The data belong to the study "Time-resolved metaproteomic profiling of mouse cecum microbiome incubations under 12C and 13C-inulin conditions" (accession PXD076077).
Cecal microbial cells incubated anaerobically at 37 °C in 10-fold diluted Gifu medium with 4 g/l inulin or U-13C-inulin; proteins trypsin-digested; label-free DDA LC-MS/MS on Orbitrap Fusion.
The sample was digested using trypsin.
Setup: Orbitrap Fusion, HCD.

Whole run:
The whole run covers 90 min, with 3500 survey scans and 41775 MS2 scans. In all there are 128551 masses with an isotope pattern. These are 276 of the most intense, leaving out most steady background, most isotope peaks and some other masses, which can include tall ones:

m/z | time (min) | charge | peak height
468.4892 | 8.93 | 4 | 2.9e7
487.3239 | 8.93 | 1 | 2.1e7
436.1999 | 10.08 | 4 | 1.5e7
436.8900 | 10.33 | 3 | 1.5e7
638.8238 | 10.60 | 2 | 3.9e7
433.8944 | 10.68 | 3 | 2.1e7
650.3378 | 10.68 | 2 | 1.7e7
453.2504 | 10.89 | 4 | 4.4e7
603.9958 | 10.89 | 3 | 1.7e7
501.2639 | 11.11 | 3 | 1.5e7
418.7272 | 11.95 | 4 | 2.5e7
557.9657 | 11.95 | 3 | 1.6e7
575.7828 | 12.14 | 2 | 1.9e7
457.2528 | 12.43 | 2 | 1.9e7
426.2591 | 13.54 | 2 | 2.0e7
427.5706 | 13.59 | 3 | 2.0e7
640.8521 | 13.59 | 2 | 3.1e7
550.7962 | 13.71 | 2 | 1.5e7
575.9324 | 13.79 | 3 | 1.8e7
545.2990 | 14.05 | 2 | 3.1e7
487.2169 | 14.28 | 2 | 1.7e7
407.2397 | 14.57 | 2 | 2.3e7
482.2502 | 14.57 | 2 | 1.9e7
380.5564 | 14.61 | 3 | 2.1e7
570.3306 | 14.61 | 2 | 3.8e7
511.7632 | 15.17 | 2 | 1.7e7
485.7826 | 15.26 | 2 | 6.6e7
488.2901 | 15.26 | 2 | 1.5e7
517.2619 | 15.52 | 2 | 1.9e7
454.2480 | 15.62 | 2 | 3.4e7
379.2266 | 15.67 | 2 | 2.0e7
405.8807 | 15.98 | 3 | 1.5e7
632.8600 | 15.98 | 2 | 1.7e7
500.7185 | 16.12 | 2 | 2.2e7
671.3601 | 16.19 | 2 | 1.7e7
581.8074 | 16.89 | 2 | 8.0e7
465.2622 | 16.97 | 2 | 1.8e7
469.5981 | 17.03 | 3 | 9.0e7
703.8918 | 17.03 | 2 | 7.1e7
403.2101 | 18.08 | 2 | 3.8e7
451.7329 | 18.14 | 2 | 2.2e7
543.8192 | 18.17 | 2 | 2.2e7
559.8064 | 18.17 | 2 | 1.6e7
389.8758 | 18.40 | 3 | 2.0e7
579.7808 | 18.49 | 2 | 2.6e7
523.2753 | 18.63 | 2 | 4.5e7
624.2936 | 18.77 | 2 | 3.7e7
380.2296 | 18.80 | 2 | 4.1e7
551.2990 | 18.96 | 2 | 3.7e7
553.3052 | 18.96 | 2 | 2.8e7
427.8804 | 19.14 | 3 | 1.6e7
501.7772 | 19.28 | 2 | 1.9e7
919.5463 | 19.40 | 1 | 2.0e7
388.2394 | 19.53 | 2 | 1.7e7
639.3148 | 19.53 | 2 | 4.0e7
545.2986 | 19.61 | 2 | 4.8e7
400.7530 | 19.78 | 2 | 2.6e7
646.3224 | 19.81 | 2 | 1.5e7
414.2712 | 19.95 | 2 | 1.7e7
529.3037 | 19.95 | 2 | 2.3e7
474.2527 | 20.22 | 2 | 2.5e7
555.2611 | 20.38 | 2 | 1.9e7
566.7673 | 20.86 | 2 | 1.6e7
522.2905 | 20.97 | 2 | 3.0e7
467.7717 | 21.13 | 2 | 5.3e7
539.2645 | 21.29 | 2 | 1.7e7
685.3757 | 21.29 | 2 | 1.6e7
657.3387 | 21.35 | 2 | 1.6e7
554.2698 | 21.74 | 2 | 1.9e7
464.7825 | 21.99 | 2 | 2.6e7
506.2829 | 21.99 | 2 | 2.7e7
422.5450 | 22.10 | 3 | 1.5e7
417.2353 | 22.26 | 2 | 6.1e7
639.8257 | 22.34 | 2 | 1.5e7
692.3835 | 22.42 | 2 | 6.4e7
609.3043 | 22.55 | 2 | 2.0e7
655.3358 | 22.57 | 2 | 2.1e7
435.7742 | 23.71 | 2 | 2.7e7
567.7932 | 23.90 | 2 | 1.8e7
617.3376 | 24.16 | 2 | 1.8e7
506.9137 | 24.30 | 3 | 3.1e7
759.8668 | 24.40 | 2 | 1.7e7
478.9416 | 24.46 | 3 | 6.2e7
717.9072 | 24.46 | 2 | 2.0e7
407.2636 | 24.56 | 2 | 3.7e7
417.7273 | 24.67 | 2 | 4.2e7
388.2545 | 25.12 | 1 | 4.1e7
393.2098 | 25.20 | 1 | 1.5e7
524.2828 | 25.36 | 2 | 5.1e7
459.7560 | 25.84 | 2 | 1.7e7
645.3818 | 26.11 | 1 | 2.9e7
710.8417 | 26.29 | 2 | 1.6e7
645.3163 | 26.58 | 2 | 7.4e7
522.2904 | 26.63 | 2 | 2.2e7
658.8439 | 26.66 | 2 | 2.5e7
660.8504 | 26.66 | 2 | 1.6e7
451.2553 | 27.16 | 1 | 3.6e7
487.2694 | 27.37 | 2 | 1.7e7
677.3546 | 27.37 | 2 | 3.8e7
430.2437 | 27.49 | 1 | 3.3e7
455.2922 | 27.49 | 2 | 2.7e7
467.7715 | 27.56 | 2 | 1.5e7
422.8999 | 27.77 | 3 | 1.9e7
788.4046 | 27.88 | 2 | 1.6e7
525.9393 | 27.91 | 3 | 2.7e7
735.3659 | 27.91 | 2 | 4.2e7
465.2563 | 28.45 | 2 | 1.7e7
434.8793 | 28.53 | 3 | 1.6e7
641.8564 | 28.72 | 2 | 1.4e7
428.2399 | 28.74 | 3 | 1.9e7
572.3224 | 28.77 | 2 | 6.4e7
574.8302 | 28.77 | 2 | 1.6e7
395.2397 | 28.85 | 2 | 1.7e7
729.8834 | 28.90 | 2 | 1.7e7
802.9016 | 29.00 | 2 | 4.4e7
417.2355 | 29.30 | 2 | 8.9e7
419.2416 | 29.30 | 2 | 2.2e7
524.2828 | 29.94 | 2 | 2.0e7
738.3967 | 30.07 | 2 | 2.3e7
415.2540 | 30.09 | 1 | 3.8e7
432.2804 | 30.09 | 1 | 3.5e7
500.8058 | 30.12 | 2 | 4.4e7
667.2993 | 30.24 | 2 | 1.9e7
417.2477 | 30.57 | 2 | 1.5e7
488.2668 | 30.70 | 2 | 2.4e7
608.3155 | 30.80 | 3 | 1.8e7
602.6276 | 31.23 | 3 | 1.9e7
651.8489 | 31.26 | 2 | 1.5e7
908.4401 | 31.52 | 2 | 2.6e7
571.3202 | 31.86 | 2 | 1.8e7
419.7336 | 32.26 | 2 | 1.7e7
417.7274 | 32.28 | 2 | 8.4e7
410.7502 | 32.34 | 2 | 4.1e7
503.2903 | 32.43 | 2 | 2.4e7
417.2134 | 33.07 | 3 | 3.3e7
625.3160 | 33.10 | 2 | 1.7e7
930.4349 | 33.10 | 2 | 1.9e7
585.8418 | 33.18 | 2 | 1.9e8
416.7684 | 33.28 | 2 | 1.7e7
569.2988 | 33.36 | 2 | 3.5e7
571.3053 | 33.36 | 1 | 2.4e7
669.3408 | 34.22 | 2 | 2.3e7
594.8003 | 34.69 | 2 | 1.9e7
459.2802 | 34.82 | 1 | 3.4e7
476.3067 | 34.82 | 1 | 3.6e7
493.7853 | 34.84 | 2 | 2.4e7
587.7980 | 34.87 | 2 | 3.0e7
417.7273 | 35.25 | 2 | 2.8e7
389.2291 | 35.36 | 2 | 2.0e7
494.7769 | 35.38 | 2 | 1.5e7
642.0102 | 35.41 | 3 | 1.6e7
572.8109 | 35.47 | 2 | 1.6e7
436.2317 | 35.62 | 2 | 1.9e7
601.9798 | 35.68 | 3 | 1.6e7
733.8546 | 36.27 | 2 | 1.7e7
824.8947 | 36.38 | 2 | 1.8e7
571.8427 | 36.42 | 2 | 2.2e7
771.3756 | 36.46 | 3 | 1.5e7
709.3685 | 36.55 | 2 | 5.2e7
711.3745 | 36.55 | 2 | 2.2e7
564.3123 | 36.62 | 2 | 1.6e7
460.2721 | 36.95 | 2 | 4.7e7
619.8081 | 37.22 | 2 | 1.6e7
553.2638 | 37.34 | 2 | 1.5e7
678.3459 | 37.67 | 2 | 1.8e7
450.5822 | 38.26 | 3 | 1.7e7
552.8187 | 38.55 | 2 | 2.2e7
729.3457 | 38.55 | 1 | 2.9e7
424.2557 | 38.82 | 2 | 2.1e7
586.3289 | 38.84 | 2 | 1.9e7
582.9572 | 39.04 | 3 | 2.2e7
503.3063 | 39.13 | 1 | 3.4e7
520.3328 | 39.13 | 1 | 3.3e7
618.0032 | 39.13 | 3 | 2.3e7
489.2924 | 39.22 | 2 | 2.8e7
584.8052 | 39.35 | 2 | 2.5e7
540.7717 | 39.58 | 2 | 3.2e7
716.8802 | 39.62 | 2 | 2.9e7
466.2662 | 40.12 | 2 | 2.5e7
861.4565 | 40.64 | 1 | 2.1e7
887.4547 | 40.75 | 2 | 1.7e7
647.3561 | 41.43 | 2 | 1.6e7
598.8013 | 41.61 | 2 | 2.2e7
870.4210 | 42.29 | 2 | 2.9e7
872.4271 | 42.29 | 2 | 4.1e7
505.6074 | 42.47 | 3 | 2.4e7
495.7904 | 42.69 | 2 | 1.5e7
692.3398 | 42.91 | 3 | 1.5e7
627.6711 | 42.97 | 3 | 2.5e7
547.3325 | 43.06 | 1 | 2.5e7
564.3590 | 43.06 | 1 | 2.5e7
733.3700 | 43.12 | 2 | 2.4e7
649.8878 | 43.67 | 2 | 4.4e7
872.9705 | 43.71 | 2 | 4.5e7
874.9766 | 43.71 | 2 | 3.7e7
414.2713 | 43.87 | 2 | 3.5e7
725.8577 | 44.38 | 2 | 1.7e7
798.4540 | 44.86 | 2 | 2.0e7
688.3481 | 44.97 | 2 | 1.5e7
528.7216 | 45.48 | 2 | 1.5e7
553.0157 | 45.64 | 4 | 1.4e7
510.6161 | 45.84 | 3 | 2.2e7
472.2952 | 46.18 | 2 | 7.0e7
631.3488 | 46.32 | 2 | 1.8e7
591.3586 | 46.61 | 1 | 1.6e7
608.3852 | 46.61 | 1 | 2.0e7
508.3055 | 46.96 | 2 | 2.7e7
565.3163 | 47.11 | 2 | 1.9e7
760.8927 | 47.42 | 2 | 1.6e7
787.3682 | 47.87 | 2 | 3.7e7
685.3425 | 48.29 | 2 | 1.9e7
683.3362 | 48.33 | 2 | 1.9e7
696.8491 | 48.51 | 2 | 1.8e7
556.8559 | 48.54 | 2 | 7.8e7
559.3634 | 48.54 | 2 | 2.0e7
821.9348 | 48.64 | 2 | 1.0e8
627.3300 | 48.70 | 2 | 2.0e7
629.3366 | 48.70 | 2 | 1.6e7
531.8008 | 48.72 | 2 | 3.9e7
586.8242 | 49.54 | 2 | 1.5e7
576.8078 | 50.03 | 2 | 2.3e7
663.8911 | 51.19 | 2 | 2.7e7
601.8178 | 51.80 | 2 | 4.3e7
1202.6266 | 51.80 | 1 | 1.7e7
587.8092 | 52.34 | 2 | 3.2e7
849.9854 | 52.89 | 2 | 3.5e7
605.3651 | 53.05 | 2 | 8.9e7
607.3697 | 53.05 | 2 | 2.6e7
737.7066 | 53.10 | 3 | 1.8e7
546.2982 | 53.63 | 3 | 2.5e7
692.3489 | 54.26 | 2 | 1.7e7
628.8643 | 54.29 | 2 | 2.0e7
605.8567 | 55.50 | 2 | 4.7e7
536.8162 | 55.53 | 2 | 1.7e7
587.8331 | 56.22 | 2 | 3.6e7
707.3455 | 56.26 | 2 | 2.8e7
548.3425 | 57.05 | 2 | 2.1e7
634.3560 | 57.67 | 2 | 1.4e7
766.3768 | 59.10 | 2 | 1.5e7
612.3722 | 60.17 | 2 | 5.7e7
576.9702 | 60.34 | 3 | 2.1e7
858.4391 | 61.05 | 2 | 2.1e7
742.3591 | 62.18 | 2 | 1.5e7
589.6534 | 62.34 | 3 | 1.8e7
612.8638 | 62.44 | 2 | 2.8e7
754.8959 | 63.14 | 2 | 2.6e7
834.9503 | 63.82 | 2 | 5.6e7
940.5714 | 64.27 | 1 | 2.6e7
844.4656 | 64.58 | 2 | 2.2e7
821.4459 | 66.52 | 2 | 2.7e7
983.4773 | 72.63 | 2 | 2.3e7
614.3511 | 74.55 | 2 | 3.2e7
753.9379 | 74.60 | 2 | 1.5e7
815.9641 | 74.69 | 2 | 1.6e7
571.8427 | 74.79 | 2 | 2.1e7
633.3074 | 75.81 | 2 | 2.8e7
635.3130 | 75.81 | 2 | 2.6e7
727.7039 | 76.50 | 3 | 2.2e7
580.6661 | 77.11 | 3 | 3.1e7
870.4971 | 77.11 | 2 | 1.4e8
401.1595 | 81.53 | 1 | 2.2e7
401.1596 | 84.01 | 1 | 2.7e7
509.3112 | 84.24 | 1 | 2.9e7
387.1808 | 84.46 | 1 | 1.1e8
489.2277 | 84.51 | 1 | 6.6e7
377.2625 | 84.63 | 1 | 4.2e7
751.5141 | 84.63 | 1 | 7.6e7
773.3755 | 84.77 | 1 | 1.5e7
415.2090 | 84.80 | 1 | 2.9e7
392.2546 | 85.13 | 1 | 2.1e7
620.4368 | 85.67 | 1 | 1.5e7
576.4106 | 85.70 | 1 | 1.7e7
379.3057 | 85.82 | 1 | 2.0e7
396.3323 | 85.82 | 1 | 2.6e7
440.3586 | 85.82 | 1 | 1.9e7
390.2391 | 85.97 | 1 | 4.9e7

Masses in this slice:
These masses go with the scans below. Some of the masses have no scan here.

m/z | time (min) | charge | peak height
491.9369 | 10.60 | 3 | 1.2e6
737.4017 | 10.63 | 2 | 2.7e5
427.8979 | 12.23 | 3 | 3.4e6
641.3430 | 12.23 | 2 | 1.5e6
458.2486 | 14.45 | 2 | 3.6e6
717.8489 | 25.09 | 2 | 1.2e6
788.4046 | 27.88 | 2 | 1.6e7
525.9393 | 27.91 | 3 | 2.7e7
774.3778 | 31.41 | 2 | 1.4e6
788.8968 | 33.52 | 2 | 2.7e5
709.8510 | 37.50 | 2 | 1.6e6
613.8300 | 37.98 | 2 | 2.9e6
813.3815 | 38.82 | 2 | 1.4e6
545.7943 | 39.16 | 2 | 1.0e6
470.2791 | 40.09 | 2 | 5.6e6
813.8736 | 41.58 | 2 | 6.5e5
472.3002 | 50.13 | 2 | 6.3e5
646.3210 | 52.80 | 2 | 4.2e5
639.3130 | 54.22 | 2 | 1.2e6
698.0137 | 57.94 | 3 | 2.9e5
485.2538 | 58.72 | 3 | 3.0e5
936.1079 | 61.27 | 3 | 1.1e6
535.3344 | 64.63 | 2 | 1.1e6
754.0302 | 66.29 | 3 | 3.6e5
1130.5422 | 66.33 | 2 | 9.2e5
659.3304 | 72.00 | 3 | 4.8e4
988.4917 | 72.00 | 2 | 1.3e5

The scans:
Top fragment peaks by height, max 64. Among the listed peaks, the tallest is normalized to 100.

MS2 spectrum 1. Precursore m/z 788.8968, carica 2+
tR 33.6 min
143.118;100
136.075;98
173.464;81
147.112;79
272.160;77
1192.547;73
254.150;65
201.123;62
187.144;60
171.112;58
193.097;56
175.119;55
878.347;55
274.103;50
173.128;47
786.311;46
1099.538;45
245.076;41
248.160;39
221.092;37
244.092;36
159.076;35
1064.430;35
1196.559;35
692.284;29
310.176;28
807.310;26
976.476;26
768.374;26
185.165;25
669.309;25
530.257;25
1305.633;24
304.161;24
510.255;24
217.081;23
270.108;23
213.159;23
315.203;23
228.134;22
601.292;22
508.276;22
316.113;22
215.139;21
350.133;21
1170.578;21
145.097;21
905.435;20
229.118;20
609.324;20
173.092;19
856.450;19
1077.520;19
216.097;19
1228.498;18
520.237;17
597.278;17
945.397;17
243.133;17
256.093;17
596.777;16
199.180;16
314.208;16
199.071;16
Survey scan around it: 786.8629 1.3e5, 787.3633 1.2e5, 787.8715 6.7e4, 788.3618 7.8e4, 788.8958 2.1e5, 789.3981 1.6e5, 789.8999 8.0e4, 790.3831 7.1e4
Top hit: GITIN(deam)TAHVEYETK [very strong]
Assignments: Y immonium (136.075) | a2 (143.118) | y1 (147.112) | b2 (171.112) | y2 (248.160) | b3-18 (254.150) | b3 (272.160) | b10-18(2+) (510.255) | y9-18(2+) (530.257) | y10(2+) (596.777) | y10(2+) M+1 (597.278) | y5 (669.309) | y6 (768.374) | y7 (905.435) | y8 (976.476) | y9 (1077.520) | y10 (1192.547) | y11 (1305.633)

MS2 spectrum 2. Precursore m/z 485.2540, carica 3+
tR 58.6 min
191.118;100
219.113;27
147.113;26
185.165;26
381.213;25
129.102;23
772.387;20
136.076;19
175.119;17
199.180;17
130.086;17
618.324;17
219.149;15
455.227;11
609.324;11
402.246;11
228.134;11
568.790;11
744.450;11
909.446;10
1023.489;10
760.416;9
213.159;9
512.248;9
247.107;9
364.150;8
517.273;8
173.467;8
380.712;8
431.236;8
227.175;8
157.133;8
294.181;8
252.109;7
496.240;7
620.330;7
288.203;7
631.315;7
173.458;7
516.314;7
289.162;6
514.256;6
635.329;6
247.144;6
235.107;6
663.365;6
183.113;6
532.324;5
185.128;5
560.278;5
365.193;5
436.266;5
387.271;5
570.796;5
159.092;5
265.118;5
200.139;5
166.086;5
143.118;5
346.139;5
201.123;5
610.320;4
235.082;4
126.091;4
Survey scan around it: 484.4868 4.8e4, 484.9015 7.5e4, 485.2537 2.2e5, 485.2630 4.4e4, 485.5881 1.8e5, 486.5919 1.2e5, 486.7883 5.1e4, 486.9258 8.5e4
Top hit: AFVLNHYLDSFK [very strong]
Assignments: y1-18 (129.102) | y1-17 (130.086) | Y immonium (136.076) | y1 (147.113) | int. VL-28 (185.165) | a2 (191.118) | int. LN-28 (200.139) | int. VL (213.159) | b2 (219.113) | int. FV-28 (219.149) | int. LN (228.134) | int. SF (235.107) | int. FV (247.144) | int. NH (252.109) | y2 (294.181) | int. LNH (365.193) | y3 (381.213) | y7(2+) (455.227) | y4 (496.240) | y8(2+) (512.248) | y9-17(2+) (560.278) | y9(2+) (568.790) | y5 (609.324) | y10(2+) (618.324) | y6 (772.387) | y7 (909.446) | y8 (1023.489)

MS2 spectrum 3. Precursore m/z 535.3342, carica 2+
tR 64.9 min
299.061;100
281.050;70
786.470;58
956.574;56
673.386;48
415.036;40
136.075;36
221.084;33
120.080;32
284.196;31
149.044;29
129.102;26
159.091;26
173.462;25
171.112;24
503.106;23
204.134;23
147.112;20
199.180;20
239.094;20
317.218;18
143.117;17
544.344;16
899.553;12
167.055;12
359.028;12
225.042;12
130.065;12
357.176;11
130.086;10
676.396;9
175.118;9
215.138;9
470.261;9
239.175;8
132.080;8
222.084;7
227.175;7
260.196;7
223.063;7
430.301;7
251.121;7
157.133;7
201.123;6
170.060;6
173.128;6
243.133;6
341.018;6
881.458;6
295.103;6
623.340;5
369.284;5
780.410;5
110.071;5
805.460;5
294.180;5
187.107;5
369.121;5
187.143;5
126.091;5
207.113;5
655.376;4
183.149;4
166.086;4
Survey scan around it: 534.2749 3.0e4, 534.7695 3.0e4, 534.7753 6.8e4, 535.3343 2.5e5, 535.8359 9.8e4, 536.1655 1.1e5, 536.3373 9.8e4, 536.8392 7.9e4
Top hit: IAVELNILGK [moderate] / IAVLENILGK [very weak]
These differ by one swap of neighbours.
Assignments, taking the likeliest candidate: y1-18 (129.102) | y1-17 (130.086) | y1 (147.112) | a2 (157.133) | y2-17 (187.107) | y2 (204.134) | b3 (284.196) | y3 (317.218) | int. ELN (357.176) | y4 (430.301) | int. ELNI (470.261) | y5 (544.344) | b6-17 (623.340) | y7 (786.470) | y9 (956.574)

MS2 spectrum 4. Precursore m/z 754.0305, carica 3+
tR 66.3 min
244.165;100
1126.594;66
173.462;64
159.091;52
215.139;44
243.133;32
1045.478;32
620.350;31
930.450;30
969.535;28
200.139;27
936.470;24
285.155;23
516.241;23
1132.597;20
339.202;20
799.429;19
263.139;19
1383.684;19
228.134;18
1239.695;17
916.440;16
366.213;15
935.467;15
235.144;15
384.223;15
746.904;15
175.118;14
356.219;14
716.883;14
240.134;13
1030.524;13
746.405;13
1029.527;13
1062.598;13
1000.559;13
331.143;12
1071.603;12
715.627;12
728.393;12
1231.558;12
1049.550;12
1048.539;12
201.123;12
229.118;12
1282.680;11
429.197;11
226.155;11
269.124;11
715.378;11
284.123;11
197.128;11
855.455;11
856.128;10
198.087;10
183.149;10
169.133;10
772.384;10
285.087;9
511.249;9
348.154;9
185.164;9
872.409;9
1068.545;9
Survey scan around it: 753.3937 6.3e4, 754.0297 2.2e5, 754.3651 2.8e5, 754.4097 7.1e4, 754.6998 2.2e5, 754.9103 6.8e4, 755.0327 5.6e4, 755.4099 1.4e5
Top hit: EILYGPEGGLWDGTDENGIPK [strong]
Assignments: W immonium (159.091) | a2 (215.139) | y2-18 (226.155) | int. GGL (228.134) | b2 (243.133) | y2 (244.165) | int. GPE (284.123) | int. NGI (285.155) | b3 (356.219) | y7 (772.384) | b9 (916.440) | y9 (930.450) | b10 (1029.527) | b10 M+1 (1030.524) | y10 (1045.478) | y11 (1231.558)

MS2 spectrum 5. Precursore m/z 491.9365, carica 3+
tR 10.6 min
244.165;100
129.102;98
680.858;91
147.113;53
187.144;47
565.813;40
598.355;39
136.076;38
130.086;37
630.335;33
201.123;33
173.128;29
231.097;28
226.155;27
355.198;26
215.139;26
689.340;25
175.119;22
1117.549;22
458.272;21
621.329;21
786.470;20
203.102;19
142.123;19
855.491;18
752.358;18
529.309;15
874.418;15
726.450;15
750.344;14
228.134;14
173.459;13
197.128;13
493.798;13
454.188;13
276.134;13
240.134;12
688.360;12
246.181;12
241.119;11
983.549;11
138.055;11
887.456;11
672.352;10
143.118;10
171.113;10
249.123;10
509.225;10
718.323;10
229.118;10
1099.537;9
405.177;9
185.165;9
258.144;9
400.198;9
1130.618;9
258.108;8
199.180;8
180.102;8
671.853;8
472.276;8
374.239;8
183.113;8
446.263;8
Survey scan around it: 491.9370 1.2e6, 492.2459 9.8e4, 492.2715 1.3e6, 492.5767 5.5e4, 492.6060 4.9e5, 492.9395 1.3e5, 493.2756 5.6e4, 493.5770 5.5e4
Top hit: ITEFQEKPKEPK [very strong]
Assignments: y1-18 (129.102) | y1-17 (130.086) | y1 (147.113) | a2 (187.144) | b2-18 (197.128) | int. TE-28 (203.102) | b2 (215.139) | y2-18 (226.155) | int. TE (231.097) | int. EK-18 (240.134) | y2 (244.165) | int. QE (258.108) | int. EK (258.144) | int. FQ (276.134) | y3-18 (355.198) | int. EFQ (405.177) | y9(2+) (565.813) | y5 (598.355) | y10-18(2+) (621.329) | y10(2+) (630.335) | y11-18(2+) (671.853) | y11-18(2+) M+1 (672.352) | y11(2+) (680.858) | y6 (726.450) | y7 (855.491) | y8 (983.549) | y9 (1130.618)

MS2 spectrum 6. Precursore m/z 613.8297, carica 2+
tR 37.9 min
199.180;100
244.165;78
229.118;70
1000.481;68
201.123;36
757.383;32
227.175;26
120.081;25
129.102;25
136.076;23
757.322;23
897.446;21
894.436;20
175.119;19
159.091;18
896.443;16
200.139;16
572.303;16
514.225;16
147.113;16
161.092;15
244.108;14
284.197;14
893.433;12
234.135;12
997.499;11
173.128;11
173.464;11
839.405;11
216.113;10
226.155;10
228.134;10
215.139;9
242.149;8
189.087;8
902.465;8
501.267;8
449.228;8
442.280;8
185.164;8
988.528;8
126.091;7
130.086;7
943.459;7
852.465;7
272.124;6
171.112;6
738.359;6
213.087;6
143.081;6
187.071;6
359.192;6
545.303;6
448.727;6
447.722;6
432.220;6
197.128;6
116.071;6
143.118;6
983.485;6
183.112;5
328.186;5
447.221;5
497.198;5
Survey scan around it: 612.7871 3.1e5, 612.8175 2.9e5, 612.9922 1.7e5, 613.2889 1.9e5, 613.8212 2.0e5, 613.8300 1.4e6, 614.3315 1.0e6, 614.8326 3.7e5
Top hit: LIGWGQGGVDPK [very strong]
Assignments: y1-18 (129.102) | y1-17 (130.086) | y1 (147.113) | W immonium (159.091) | a2 (199.180) | y2-18 (226.155) | b2 (227.175) | y2 (244.165) | int. GVD (272.124) | b3 (284.197) | y3 (359.192) | y6 (572.303) | y8 (757.383) | y9 (943.459) | b10 (983.485) | y10 (1000.481)

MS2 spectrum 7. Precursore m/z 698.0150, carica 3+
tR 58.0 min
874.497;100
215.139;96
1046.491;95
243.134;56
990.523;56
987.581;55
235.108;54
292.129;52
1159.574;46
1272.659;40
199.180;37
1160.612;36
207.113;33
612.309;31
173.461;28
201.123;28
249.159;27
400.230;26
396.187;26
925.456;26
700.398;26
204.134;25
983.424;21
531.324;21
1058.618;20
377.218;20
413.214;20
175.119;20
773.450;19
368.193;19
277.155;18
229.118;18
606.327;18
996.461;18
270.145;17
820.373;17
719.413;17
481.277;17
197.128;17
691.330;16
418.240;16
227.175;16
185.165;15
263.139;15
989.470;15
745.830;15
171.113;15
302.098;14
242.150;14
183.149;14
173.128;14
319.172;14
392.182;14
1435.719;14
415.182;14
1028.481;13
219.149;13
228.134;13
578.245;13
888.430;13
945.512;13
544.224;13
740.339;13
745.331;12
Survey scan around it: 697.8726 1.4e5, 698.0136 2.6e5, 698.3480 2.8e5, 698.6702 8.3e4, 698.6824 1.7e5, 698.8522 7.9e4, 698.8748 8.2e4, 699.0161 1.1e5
Top hit: IEGEDLYLIGTSEHSMIGK [very strong]
Assignments: y2 (204.134) | a2 (215.139) | b2 (243.134) | int. GED (302.098) | int. DLY (392.182) | int. GEDL (415.182) | b5 (544.224) | b7 (820.373) | y8 (888.430) | y17(2+) (925.456) | y9 (989.470) | y10-18 (1028.481) | y10 (1046.491) | y11 (1159.574) | y12 (1272.659) | y13 (1435.719)

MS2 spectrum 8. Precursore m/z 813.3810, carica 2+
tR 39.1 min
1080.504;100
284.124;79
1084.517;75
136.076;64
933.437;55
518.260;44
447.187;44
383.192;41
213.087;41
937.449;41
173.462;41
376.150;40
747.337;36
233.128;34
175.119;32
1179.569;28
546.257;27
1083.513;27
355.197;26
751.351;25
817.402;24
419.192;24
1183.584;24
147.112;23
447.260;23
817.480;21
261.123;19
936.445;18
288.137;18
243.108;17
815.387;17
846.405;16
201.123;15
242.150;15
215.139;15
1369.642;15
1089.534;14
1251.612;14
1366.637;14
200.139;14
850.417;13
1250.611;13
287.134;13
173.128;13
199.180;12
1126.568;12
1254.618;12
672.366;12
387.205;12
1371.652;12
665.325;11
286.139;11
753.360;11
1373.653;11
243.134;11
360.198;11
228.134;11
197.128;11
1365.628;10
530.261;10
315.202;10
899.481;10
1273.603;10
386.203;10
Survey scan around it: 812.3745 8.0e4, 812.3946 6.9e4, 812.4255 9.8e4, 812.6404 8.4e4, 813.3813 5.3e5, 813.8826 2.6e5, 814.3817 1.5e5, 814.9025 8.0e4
Top hit: YPDAVFSVSNGENAR [very strong]
Assignments: Y immonium (136.076) | y1 (175.119) | a2 (233.128) | b2 (261.123) | int. PDA (284.124) | int. DAV (286.139) | y3 (360.198) | b3 (376.150) | int. PDAV (383.192) | a4 (419.192) | b4 (447.187) | a5 (518.260) | int. PDAVF (530.261) | b5 (546.257) | y7 (747.337) | y8 (846.405) | y9 (933.437) | b10 (1080.504) | y11 (1179.569) | y12 (1250.611) | y12 M+1 (1251.612) | y13 (1365.628) | y13 M+1 (1366.637)

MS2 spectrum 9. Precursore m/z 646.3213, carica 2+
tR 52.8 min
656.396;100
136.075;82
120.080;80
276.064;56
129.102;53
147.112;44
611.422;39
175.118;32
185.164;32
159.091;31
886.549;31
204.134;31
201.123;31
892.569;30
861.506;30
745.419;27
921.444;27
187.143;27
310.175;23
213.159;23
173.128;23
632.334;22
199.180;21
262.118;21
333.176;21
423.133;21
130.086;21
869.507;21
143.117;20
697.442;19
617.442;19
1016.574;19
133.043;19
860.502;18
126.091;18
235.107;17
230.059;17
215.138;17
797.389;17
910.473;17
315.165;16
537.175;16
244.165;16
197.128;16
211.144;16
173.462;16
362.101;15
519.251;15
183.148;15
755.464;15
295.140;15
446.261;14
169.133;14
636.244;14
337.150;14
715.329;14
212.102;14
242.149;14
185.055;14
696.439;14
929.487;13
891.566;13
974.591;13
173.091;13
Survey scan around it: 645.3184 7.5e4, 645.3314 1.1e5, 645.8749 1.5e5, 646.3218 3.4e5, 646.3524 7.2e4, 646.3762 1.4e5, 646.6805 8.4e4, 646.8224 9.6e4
Top hit: unidentified

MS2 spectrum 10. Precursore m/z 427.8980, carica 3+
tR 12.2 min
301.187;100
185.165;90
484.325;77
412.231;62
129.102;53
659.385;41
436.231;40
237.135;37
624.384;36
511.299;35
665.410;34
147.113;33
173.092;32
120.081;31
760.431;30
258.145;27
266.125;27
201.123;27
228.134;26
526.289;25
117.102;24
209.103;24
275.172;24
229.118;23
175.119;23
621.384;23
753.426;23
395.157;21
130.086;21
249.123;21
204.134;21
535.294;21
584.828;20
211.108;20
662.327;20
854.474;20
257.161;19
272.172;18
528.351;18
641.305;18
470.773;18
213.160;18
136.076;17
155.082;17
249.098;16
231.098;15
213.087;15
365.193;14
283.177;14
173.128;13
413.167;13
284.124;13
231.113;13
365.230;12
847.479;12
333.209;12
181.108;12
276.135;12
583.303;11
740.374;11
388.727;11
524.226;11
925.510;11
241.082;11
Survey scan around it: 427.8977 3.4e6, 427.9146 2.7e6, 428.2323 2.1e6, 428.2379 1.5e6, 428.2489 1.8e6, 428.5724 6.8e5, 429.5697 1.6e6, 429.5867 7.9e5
Top hit: VQEATELVHQK [very strong]
Assignments: y1-18 (129.102) | y1-17 (130.086) | y1 (147.113) | b2-17 (211.108) | b2 (228.134) | y2-18 (257.161) | y2-17 (258.145) | y2 (275.172) | int. VHQ (365.193) | y3 (412.231) | y4 (511.299) | y5 (624.384) | y6 (753.426) | y7 (854.474) | y8 (925.510)
Likely co-fragmented peptide: HALNPEHPVLR, 3+, precursor 428.24. Ions: y1 (175.119) | b2 (209.103) | b4 (436.231) | y4 (484.325) | y5 (621.384) | b6 (662.327) | y7 (847.479)

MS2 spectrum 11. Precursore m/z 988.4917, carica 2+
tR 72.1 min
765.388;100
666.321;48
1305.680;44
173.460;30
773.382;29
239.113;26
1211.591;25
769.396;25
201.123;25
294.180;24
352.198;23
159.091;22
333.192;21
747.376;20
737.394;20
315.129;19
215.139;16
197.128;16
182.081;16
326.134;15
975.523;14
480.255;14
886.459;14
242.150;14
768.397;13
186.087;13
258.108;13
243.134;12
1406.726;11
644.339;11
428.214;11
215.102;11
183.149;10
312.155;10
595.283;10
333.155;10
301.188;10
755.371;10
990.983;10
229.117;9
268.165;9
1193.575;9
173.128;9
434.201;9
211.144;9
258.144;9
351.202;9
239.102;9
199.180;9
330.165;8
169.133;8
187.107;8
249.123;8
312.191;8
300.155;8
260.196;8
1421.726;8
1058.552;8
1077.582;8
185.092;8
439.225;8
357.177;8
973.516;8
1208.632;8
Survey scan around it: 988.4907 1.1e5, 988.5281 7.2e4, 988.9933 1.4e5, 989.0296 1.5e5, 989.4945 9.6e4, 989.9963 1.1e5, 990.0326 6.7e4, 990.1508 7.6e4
Top hit: THLQDAVPLTFGQELSGY [very strong]
Assignments: y1 (182.081) | y2 (239.102) | b2 (239.113) | int. LSG (258.144) | int. AVP (268.165) | int. PLT-18 (294.180) | int. ELS-18 (312.155) | int. PLT (312.191) | int. QDA (315.129) | y3 (326.134) | int. ELS (330.165) | int. FGQ (333.155) | b3 (352.198) | int. LQD (357.177) | int. LQDA (428.214) | int. TFGQ (434.201) | b4 (480.255) | b5 (595.283) | int. PLTFGQ (644.339) | b6 (666.321) | a7 (737.394) | b7-18 (747.376) | b7 (765.388) | b9 (975.523) | b10-18 (1058.552) | y11-18 (1193.575) | y11 (1211.591)

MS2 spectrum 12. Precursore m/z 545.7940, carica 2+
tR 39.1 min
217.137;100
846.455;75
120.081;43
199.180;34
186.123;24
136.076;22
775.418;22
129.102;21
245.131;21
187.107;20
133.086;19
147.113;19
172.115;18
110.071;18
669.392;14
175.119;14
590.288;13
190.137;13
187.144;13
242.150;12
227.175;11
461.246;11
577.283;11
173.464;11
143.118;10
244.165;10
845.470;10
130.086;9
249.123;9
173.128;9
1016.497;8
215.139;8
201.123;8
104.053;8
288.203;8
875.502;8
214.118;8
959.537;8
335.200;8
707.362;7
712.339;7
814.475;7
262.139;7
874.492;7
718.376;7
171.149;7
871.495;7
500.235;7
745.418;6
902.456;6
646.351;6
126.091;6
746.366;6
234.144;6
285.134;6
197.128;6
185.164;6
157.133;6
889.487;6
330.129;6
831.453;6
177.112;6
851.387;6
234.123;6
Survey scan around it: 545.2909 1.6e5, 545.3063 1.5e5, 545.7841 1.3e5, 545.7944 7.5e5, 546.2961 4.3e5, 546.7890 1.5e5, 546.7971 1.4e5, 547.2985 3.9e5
Top hit: MIAGLEEISK [very strong]
Assignments: M immonium (104.053) | y1-18 (129.102) | y1-17 (130.086) | y1 (147.113) | a2 (217.137) | y2 (234.144) | int. IAG (242.150) | b2 (245.131) | y7 (775.418) | y8 (846.455) | y9 (959.537)

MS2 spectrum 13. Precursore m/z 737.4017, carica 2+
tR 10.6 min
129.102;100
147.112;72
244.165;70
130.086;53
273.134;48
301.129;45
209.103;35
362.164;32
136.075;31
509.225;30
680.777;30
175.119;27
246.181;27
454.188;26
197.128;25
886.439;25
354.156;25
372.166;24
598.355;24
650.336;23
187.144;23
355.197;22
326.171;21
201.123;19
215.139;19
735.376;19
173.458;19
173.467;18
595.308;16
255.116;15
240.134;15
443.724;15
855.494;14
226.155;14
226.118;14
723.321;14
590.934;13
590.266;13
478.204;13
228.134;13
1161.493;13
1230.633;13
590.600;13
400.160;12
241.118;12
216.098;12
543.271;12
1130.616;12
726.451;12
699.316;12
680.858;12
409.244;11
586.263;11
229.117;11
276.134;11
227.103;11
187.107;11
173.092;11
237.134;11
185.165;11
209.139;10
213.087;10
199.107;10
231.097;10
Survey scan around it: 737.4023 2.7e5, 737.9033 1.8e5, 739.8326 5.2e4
The same neutral mass as scan 5, in a different charge state and at about the same time. The peaks in common include scan 5's b2, y1, y2, y5, y6, y7, y9 and y11(2+).
Top hit: ITEFQEKPKEPK [very strong]
Assignments: y1-18 (129.102) | y1-17 (130.086) | y1 (147.112) | a2 (187.144) | b2-18 (197.128) | b2 (215.139) | y2-18 (226.155) | y2 (244.165) | b3-18 (326.171) | y3-18 (355.197) | y5 (598.355) | y11(2+) (680.858) | y6 (726.451) | y7 (855.494) | y9 (1130.616) | b10 (1230.633)

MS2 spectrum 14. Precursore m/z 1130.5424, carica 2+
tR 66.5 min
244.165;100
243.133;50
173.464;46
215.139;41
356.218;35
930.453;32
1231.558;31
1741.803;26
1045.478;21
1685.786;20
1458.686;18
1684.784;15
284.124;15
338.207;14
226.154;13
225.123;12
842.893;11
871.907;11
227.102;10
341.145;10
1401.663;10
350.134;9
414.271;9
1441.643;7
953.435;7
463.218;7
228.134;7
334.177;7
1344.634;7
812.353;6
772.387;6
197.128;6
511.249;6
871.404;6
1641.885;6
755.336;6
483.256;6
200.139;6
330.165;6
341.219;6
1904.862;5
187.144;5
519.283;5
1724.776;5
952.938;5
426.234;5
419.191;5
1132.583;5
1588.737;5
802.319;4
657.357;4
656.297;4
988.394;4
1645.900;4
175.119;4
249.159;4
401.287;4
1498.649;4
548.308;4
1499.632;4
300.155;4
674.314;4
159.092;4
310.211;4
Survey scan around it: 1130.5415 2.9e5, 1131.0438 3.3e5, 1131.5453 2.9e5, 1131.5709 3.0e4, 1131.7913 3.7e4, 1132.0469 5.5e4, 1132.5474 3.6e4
Same neutral mass as scan 4, at another charge and at about the same time. Recurring here: scan 4's b2, b3, y2, y7, y9, y10 and y11.
Top hit: EILYGPEGGLWDGTDENGIPK [very strong]
Assignments: W immonium (159.092) | a2 (215.139) | b2-18 (225.123) | y2-18 (226.154) | int. PE (227.102) | int. GGL (228.134) | b2 (243.133) | y2 (244.165) | int. GPE (284.124) | int. LYG (334.177) | b3-18 (338.207) | int. GPEG (341.145) | b3 (356.218) | y4 (414.271) | b4 (519.283) | y6 (657.357) | y7 (772.387) | y16(2+) (842.893) | y17(2+) (871.404) | y17(2+) M+1 (871.907) | y9 (930.453) | y18(2+) (952.938) | y18(2+) M+1 (953.435) | y10 (1045.478) | y11 (1231.558) | y12 (1344.634) | y13 (1401.663) | y14 (1458.686) | y16 (1684.784) | y16 M+1 (1685.786) | y17-17 (1724.776) | y17 (1741.803) | y18 (1904.862)

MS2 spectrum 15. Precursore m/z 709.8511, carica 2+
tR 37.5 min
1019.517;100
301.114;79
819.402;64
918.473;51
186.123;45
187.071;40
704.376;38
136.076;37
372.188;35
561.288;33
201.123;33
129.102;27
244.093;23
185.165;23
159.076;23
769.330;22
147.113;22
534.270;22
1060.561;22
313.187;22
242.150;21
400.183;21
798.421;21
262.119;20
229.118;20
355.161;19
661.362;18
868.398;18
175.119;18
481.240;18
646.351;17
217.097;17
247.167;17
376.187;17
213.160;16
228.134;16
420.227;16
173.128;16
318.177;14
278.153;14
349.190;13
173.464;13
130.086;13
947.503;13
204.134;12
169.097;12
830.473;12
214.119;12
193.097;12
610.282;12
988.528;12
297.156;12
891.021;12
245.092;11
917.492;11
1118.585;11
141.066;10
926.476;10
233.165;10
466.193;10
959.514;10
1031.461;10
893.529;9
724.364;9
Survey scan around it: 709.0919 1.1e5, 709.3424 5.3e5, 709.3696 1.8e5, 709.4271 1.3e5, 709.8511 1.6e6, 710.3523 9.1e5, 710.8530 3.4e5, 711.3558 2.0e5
Top hit: GENVTVDGINAAMK [very strong]
Assignments: y1-18 (129.102) | y1-17 (130.086) | y1 (147.113) | a2 (159.076) | b2 (187.071) | y2 (278.153) | b3 (301.114) | y3 (349.190) | a4 (372.188) | b4 (400.183) | y4 (420.227) | y5 (534.270) | y7 (704.376) | y8 (819.402) | b9-17 (868.398) | y9 (918.473) | y10 (1019.517) | y11 (1118.585)

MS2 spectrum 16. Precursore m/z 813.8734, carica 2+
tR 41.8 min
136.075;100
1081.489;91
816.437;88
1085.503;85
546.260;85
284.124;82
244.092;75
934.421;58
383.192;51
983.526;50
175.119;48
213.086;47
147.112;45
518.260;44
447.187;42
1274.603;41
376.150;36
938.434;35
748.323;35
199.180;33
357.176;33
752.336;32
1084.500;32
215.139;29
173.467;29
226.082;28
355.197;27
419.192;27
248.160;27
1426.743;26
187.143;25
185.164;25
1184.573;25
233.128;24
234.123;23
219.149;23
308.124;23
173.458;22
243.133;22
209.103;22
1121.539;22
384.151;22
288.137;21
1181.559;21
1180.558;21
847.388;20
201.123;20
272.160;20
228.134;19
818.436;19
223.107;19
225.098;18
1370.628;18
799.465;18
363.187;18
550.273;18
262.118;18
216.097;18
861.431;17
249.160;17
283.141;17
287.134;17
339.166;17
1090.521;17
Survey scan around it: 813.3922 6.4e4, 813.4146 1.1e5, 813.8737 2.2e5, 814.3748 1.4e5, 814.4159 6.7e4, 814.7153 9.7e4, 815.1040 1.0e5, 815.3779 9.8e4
Relative to scan 8, this peptide measures about 0.98 Da heavier. Recurring here: that scan's b3, b4, b5 and y1. Shifted by that mass: scan 8's b10 to 1081.489, y7 to 748.323, y8 to 847.388, y9 to 934.421, y11 to 1180.558.
Top hit: YPDAVFSVSN(deam)GENAR [very strong]
Assignments: Y immonium (136.075) | y1 (175.119) | a2 (233.128) | int. PDA (284.124) | b3 (376.150) | int. PDAV (383.192) | a4 (419.192) | b4 (447.187) | a5 (518.260) | b5 (546.260) | y7 (748.323) | y8 (847.388) | y9 (934.421) | b10 (1081.489) | y11 (1180.558) | y11 M+1 (1181.559)

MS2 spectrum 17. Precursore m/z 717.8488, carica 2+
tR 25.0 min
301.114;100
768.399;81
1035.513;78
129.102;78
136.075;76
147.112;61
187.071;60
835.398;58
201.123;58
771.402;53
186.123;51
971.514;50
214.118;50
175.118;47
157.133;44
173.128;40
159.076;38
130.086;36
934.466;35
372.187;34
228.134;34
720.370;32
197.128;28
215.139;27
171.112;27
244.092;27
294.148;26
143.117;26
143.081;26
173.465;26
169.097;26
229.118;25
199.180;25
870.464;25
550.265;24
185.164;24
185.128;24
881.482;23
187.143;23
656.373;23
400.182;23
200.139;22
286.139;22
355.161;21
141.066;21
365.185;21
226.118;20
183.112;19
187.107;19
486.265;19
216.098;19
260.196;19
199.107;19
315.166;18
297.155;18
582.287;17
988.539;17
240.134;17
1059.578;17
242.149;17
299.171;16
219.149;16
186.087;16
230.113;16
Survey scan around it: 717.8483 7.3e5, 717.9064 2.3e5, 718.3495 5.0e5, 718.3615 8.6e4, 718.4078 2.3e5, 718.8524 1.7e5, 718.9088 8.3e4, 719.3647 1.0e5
Compared with scan 15, this peptide measures about 16.00 Da heavier. Recurring here: scan 15's b2, b3, b4 and y1. Moved by the same mass: scan 15's y2 to 294.148, y3 to 365.185, y5 to 550.265, y7 to 720.370, y8 to 835.398.
Top hit: GENVTVDGINAAM(ox)K [very strong]
Assignments: y1-18 (129.102) | y1-17 (130.086) | y1 (147.112) | a2 (159.076) | b2 (187.071) | int. DGI (286.139) | y2 (294.148) | int. NVT-18 (297.155) | int. INA (299.171) | b3 (301.114) | int. NVT (315.166) | y3 (365.185) | a4 (372.187) | b4 (400.182) | y5-64 (486.265) | y5 (550.265) | b6-18 (582.287) | y7-64 (656.373) | y7 (720.370) | y8-64 (771.402) | y8 (835.398) | y9-64 (870.464) | y9 (934.466) | y10-64 (971.514) | y10 (1035.513)

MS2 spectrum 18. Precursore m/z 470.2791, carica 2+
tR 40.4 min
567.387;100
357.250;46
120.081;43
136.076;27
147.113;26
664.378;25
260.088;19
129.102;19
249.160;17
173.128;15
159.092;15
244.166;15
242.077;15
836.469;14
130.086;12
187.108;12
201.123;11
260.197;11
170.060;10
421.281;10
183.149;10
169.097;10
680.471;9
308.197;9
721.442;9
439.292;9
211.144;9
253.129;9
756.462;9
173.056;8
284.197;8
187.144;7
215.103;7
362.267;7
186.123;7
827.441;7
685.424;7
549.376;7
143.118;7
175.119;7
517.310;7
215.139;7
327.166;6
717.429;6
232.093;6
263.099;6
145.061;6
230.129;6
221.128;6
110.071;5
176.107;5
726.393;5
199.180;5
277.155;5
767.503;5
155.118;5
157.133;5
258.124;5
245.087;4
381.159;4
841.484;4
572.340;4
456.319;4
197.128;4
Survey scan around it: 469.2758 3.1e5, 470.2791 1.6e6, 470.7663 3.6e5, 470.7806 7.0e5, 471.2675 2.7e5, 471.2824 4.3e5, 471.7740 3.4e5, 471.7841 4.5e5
Top hit: DGSLPPILK [moderate]
Assignments: y1-18 (129.102) | y1-17 (130.086) | a2 (145.061) | y1 (147.113) | b2 (173.056) | a3 (232.093) | b3-18 (242.077) | b3 (260.088) | y2 (260.197) | y5(2+) (284.197) | int. LPP (308.197) | int. LPPI (421.281) | y5 (567.387) | y6 (680.471) | y7 (767.503)

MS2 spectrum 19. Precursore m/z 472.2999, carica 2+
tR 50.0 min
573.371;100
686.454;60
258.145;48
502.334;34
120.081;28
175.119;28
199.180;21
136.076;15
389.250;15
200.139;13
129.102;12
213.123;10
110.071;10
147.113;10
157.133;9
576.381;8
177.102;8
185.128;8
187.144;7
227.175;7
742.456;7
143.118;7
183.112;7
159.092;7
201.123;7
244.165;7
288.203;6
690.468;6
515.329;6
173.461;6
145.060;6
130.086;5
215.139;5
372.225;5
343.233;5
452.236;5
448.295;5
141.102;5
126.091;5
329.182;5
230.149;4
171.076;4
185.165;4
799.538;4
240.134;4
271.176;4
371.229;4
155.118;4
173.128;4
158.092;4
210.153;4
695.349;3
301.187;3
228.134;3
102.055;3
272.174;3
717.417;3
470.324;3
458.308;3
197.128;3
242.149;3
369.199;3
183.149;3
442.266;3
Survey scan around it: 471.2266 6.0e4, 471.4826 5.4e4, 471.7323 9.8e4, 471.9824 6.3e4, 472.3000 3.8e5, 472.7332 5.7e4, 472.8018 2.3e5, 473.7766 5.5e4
Top hit: SGLIALTLR [very strong]
Assignments: b2 (145.060) | int. IA-28 (157.133) | y1-17 (158.092) | y1 (175.119) | int. IA (185.128) | int. LT-28 (187.144) | int. LT-18 (197.128) | int. LI-28 (199.180) | int. LT (215.139) | int. LI (227.175) | a3 (230.149) | b3-18 (240.134) | b3 (258.145) | y2-17 (271.176) | y2 (288.203) | a4 (343.233) | b4 (371.229) | y3-17 (372.225) | y3 (389.250) | b5 (442.266) | y4 (502.334) | y5 (573.371) | y6 (686.454) | y7 (799.538)

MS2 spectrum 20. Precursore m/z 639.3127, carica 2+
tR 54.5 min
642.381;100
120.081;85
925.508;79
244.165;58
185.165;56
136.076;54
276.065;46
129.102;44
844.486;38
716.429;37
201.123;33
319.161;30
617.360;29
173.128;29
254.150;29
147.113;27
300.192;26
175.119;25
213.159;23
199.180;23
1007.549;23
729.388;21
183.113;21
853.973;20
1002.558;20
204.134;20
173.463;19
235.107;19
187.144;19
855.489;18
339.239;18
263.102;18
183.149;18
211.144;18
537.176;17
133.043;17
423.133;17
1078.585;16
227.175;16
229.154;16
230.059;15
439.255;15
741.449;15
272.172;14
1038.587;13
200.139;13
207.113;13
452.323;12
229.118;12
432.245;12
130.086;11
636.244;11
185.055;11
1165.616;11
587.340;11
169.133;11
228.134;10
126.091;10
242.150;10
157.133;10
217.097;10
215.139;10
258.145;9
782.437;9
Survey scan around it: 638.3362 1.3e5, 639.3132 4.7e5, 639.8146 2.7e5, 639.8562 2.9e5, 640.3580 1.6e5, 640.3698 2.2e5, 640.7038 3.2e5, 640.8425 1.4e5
Top hit: C(cam)DFNVPLIDGK [very strong]
Assignments: F immonium (120.081) | y1-18 (129.102) | y1-17 (130.086) | a1 (133.043) | y1 (147.113) | y2 (204.134) | b2 (276.065) | y3 (319.161) | b3 (423.133) | y4 (432.245) | int. PLID (439.255) | b4 (537.176) | b5 (636.244) | y6 (642.381) | y7 (741.449) | y8 (855.489) | y9 (1002.558)

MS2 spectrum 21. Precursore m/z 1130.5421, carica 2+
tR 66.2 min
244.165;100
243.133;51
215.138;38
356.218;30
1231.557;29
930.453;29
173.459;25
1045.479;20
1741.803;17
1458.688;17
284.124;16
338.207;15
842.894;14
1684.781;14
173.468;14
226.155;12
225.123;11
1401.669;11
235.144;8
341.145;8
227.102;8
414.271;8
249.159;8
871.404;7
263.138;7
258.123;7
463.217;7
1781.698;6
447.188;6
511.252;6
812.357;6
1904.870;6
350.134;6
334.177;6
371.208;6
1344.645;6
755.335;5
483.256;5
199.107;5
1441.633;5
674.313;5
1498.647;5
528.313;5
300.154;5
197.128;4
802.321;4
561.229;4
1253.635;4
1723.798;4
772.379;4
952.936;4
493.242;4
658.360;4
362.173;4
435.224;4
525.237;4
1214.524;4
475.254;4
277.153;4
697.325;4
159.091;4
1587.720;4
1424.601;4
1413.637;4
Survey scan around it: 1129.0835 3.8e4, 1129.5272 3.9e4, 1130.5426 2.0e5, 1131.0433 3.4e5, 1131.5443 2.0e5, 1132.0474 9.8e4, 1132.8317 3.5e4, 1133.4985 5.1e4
The same neutral mass as scan 4, at another charge and at about the same time. Recurring here: that scan's b2, b3, y2, y7, y9, y10 and y11.
Top hit: EILYGPEGGLWDGTDENGIPK [very strong]
Assignments: W immonium (159.091) | int. PE-28 (199.107) | a2 (215.138) | b2-18 (225.123) | y2-18 (226.155) | int. PE (227.102) | b2 (243.133) | y2 (244.165) | int. LY-28 (249.159) | int. LY (277.153) | int. GPE (284.124) | int. LYG (334.177) | b3-18 (338.207) | int. GPEG (341.145) | b3 (356.218) | y4 (414.271) | int. YGPE (447.188) | y5 (528.313) | y7 (772.379) | y16(2+) (842.894) | y17(2+) (871.404) | y9 (930.453) | y18(2+) (952.936) | y10 (1045.479) | y11-17 (1214.524) | y11 (1231.557) | y12 (1344.645) | y13 (1401.669) | y14 (1458.688) | y15 (1587.720) | y16 (1684.781) | y17-18 (1723.798) | y17 (1741.803) | y18 (1904.870)

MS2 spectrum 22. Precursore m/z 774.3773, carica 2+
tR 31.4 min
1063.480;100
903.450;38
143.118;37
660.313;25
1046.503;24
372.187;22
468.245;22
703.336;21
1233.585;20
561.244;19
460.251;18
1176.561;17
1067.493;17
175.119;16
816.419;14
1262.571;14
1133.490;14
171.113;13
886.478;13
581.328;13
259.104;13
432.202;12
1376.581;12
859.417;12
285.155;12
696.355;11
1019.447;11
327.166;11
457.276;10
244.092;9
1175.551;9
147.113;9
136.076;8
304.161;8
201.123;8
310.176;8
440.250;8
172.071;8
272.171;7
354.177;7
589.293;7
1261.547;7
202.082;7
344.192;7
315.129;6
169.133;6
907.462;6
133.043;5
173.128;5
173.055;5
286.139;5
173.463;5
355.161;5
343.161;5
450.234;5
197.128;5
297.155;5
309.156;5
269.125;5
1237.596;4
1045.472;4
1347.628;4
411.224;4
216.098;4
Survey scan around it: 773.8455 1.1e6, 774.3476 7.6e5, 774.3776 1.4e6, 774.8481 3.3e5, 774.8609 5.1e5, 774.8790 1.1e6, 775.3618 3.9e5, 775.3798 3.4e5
Top hit: LSNGIC(cam)SLNEGVER [very strong]
Assignments: C(cam) immonium (133.043) | int. GI-28 (143.118) | int. GI (171.113) | int. NG (172.071) | a2 (173.128) | y1 (175.119) | b2 (201.123) | int. SN (202.082) | int. NE-28 (216.098) | int. NE (244.092) | int. SNG (259.104) | int. NGI (285.155) | int. EGV (286.139) | b3-18 (297.155) | y2 (304.161) | a4 (344.192) | b4-18 (354.177) | b4-17 (355.161) | b4 (372.187) | y4 (460.251) | b5-17 (468.245) | y5 (589.293) | y6 (703.336) | y7 (816.419) | y8 (903.450) | y9-18 (1045.472) | y9 (1063.480) | y10 (1176.561) | y11 (1233.585) | y12 (1347.628)

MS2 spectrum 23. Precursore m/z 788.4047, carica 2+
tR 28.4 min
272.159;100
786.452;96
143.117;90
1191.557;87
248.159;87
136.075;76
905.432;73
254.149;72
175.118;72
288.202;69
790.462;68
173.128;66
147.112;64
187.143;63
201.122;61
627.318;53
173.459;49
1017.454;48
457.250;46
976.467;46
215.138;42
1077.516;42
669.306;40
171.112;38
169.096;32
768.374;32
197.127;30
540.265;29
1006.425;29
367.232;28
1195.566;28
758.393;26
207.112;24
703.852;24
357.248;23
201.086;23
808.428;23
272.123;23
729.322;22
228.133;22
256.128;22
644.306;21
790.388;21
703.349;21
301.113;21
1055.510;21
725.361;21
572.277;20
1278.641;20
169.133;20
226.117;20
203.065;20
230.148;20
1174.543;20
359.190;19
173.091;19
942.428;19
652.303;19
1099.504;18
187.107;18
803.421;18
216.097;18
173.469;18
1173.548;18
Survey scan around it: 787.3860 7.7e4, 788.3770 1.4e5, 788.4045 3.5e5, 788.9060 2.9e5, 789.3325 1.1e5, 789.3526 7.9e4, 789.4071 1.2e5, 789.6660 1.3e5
Against scan 1, the neutral mass is about 0.98 Da lighter. The peaks in common include that scan's b3, y1, y2, y5, y6, y7, y8 and y9. Shifted by that mass: scan 1's y10 to 1191.557.
Top hit: GITINTAHVEYETK [very strong]
Assignments: Y immonium (136.075) | a2 (143.117) | y1 (147.112) | b2 (171.112) | int. TA (173.091) | int. IT-28 (187.143) | int. IT-18 (197.127) | int. IT (215.138) | int. NT (216.097) | int. IN (228.133) | y2-18 (230.148) | y2 (248.159) | b3-18 (254.149) | b3 (272.159) | y3-18 (359.190) | b4-18 (367.232) | y4 (540.265) | y11-17(2+) (644.306) | y5 (669.306) | y12(2+) (703.349) | y12(2+) M+1 (703.852) | y6 (768.374) | b8 (808.428) | y7 (905.432) | y8 (976.467) | y9 (1077.516) | y10-18 (1173.548) | y10-18 M+1 (1174.543) | y10 (1191.557)

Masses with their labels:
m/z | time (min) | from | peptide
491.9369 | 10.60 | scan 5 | ITEFQEKPKEPK
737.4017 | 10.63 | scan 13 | ITEFQEKPKEPK
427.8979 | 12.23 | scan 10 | VQEATELVHQK
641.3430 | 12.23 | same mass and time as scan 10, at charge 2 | VQEATELVHQK
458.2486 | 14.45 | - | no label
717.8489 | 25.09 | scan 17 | GENVTVDGINAAM(ox)K
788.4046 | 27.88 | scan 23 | GITINTAHVEYETK
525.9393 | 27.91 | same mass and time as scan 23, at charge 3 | GITINTAHVEYETK
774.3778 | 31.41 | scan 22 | LSNGIC(cam)SLNEGVER
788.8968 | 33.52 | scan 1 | GITIN(deam)TAHVEYETK
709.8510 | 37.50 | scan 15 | GENVTVDGINAAMK
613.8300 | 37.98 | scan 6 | LIGWGQGGVDPK
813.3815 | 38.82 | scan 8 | YPDAVFSVSNGENAR
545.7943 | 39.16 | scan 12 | MIAGLEEISK
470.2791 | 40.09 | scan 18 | DGSLPPILK (uncertain)
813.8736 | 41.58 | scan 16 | YPDAVFSVSN(deam)GENAR
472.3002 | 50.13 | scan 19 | SGLIALTLR
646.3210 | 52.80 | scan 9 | no label
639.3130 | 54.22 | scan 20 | C(cam)DFNVPLIDGK
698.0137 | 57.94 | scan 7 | IEGEDLYLIGTSEHSMIGK
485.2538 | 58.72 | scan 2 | AFVLNHYLDSFK
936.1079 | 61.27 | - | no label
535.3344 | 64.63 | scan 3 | IAVELNILGK (uncertain)
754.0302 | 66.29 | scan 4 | EILYGPEGGLWDGTDENGIPK
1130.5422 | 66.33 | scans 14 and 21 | EILYGPEGGLWDGTDENGIPK
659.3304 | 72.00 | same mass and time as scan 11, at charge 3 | THLQDAVPLTFGQELSGY
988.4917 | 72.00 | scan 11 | THLQDAVPLTFGQELSGY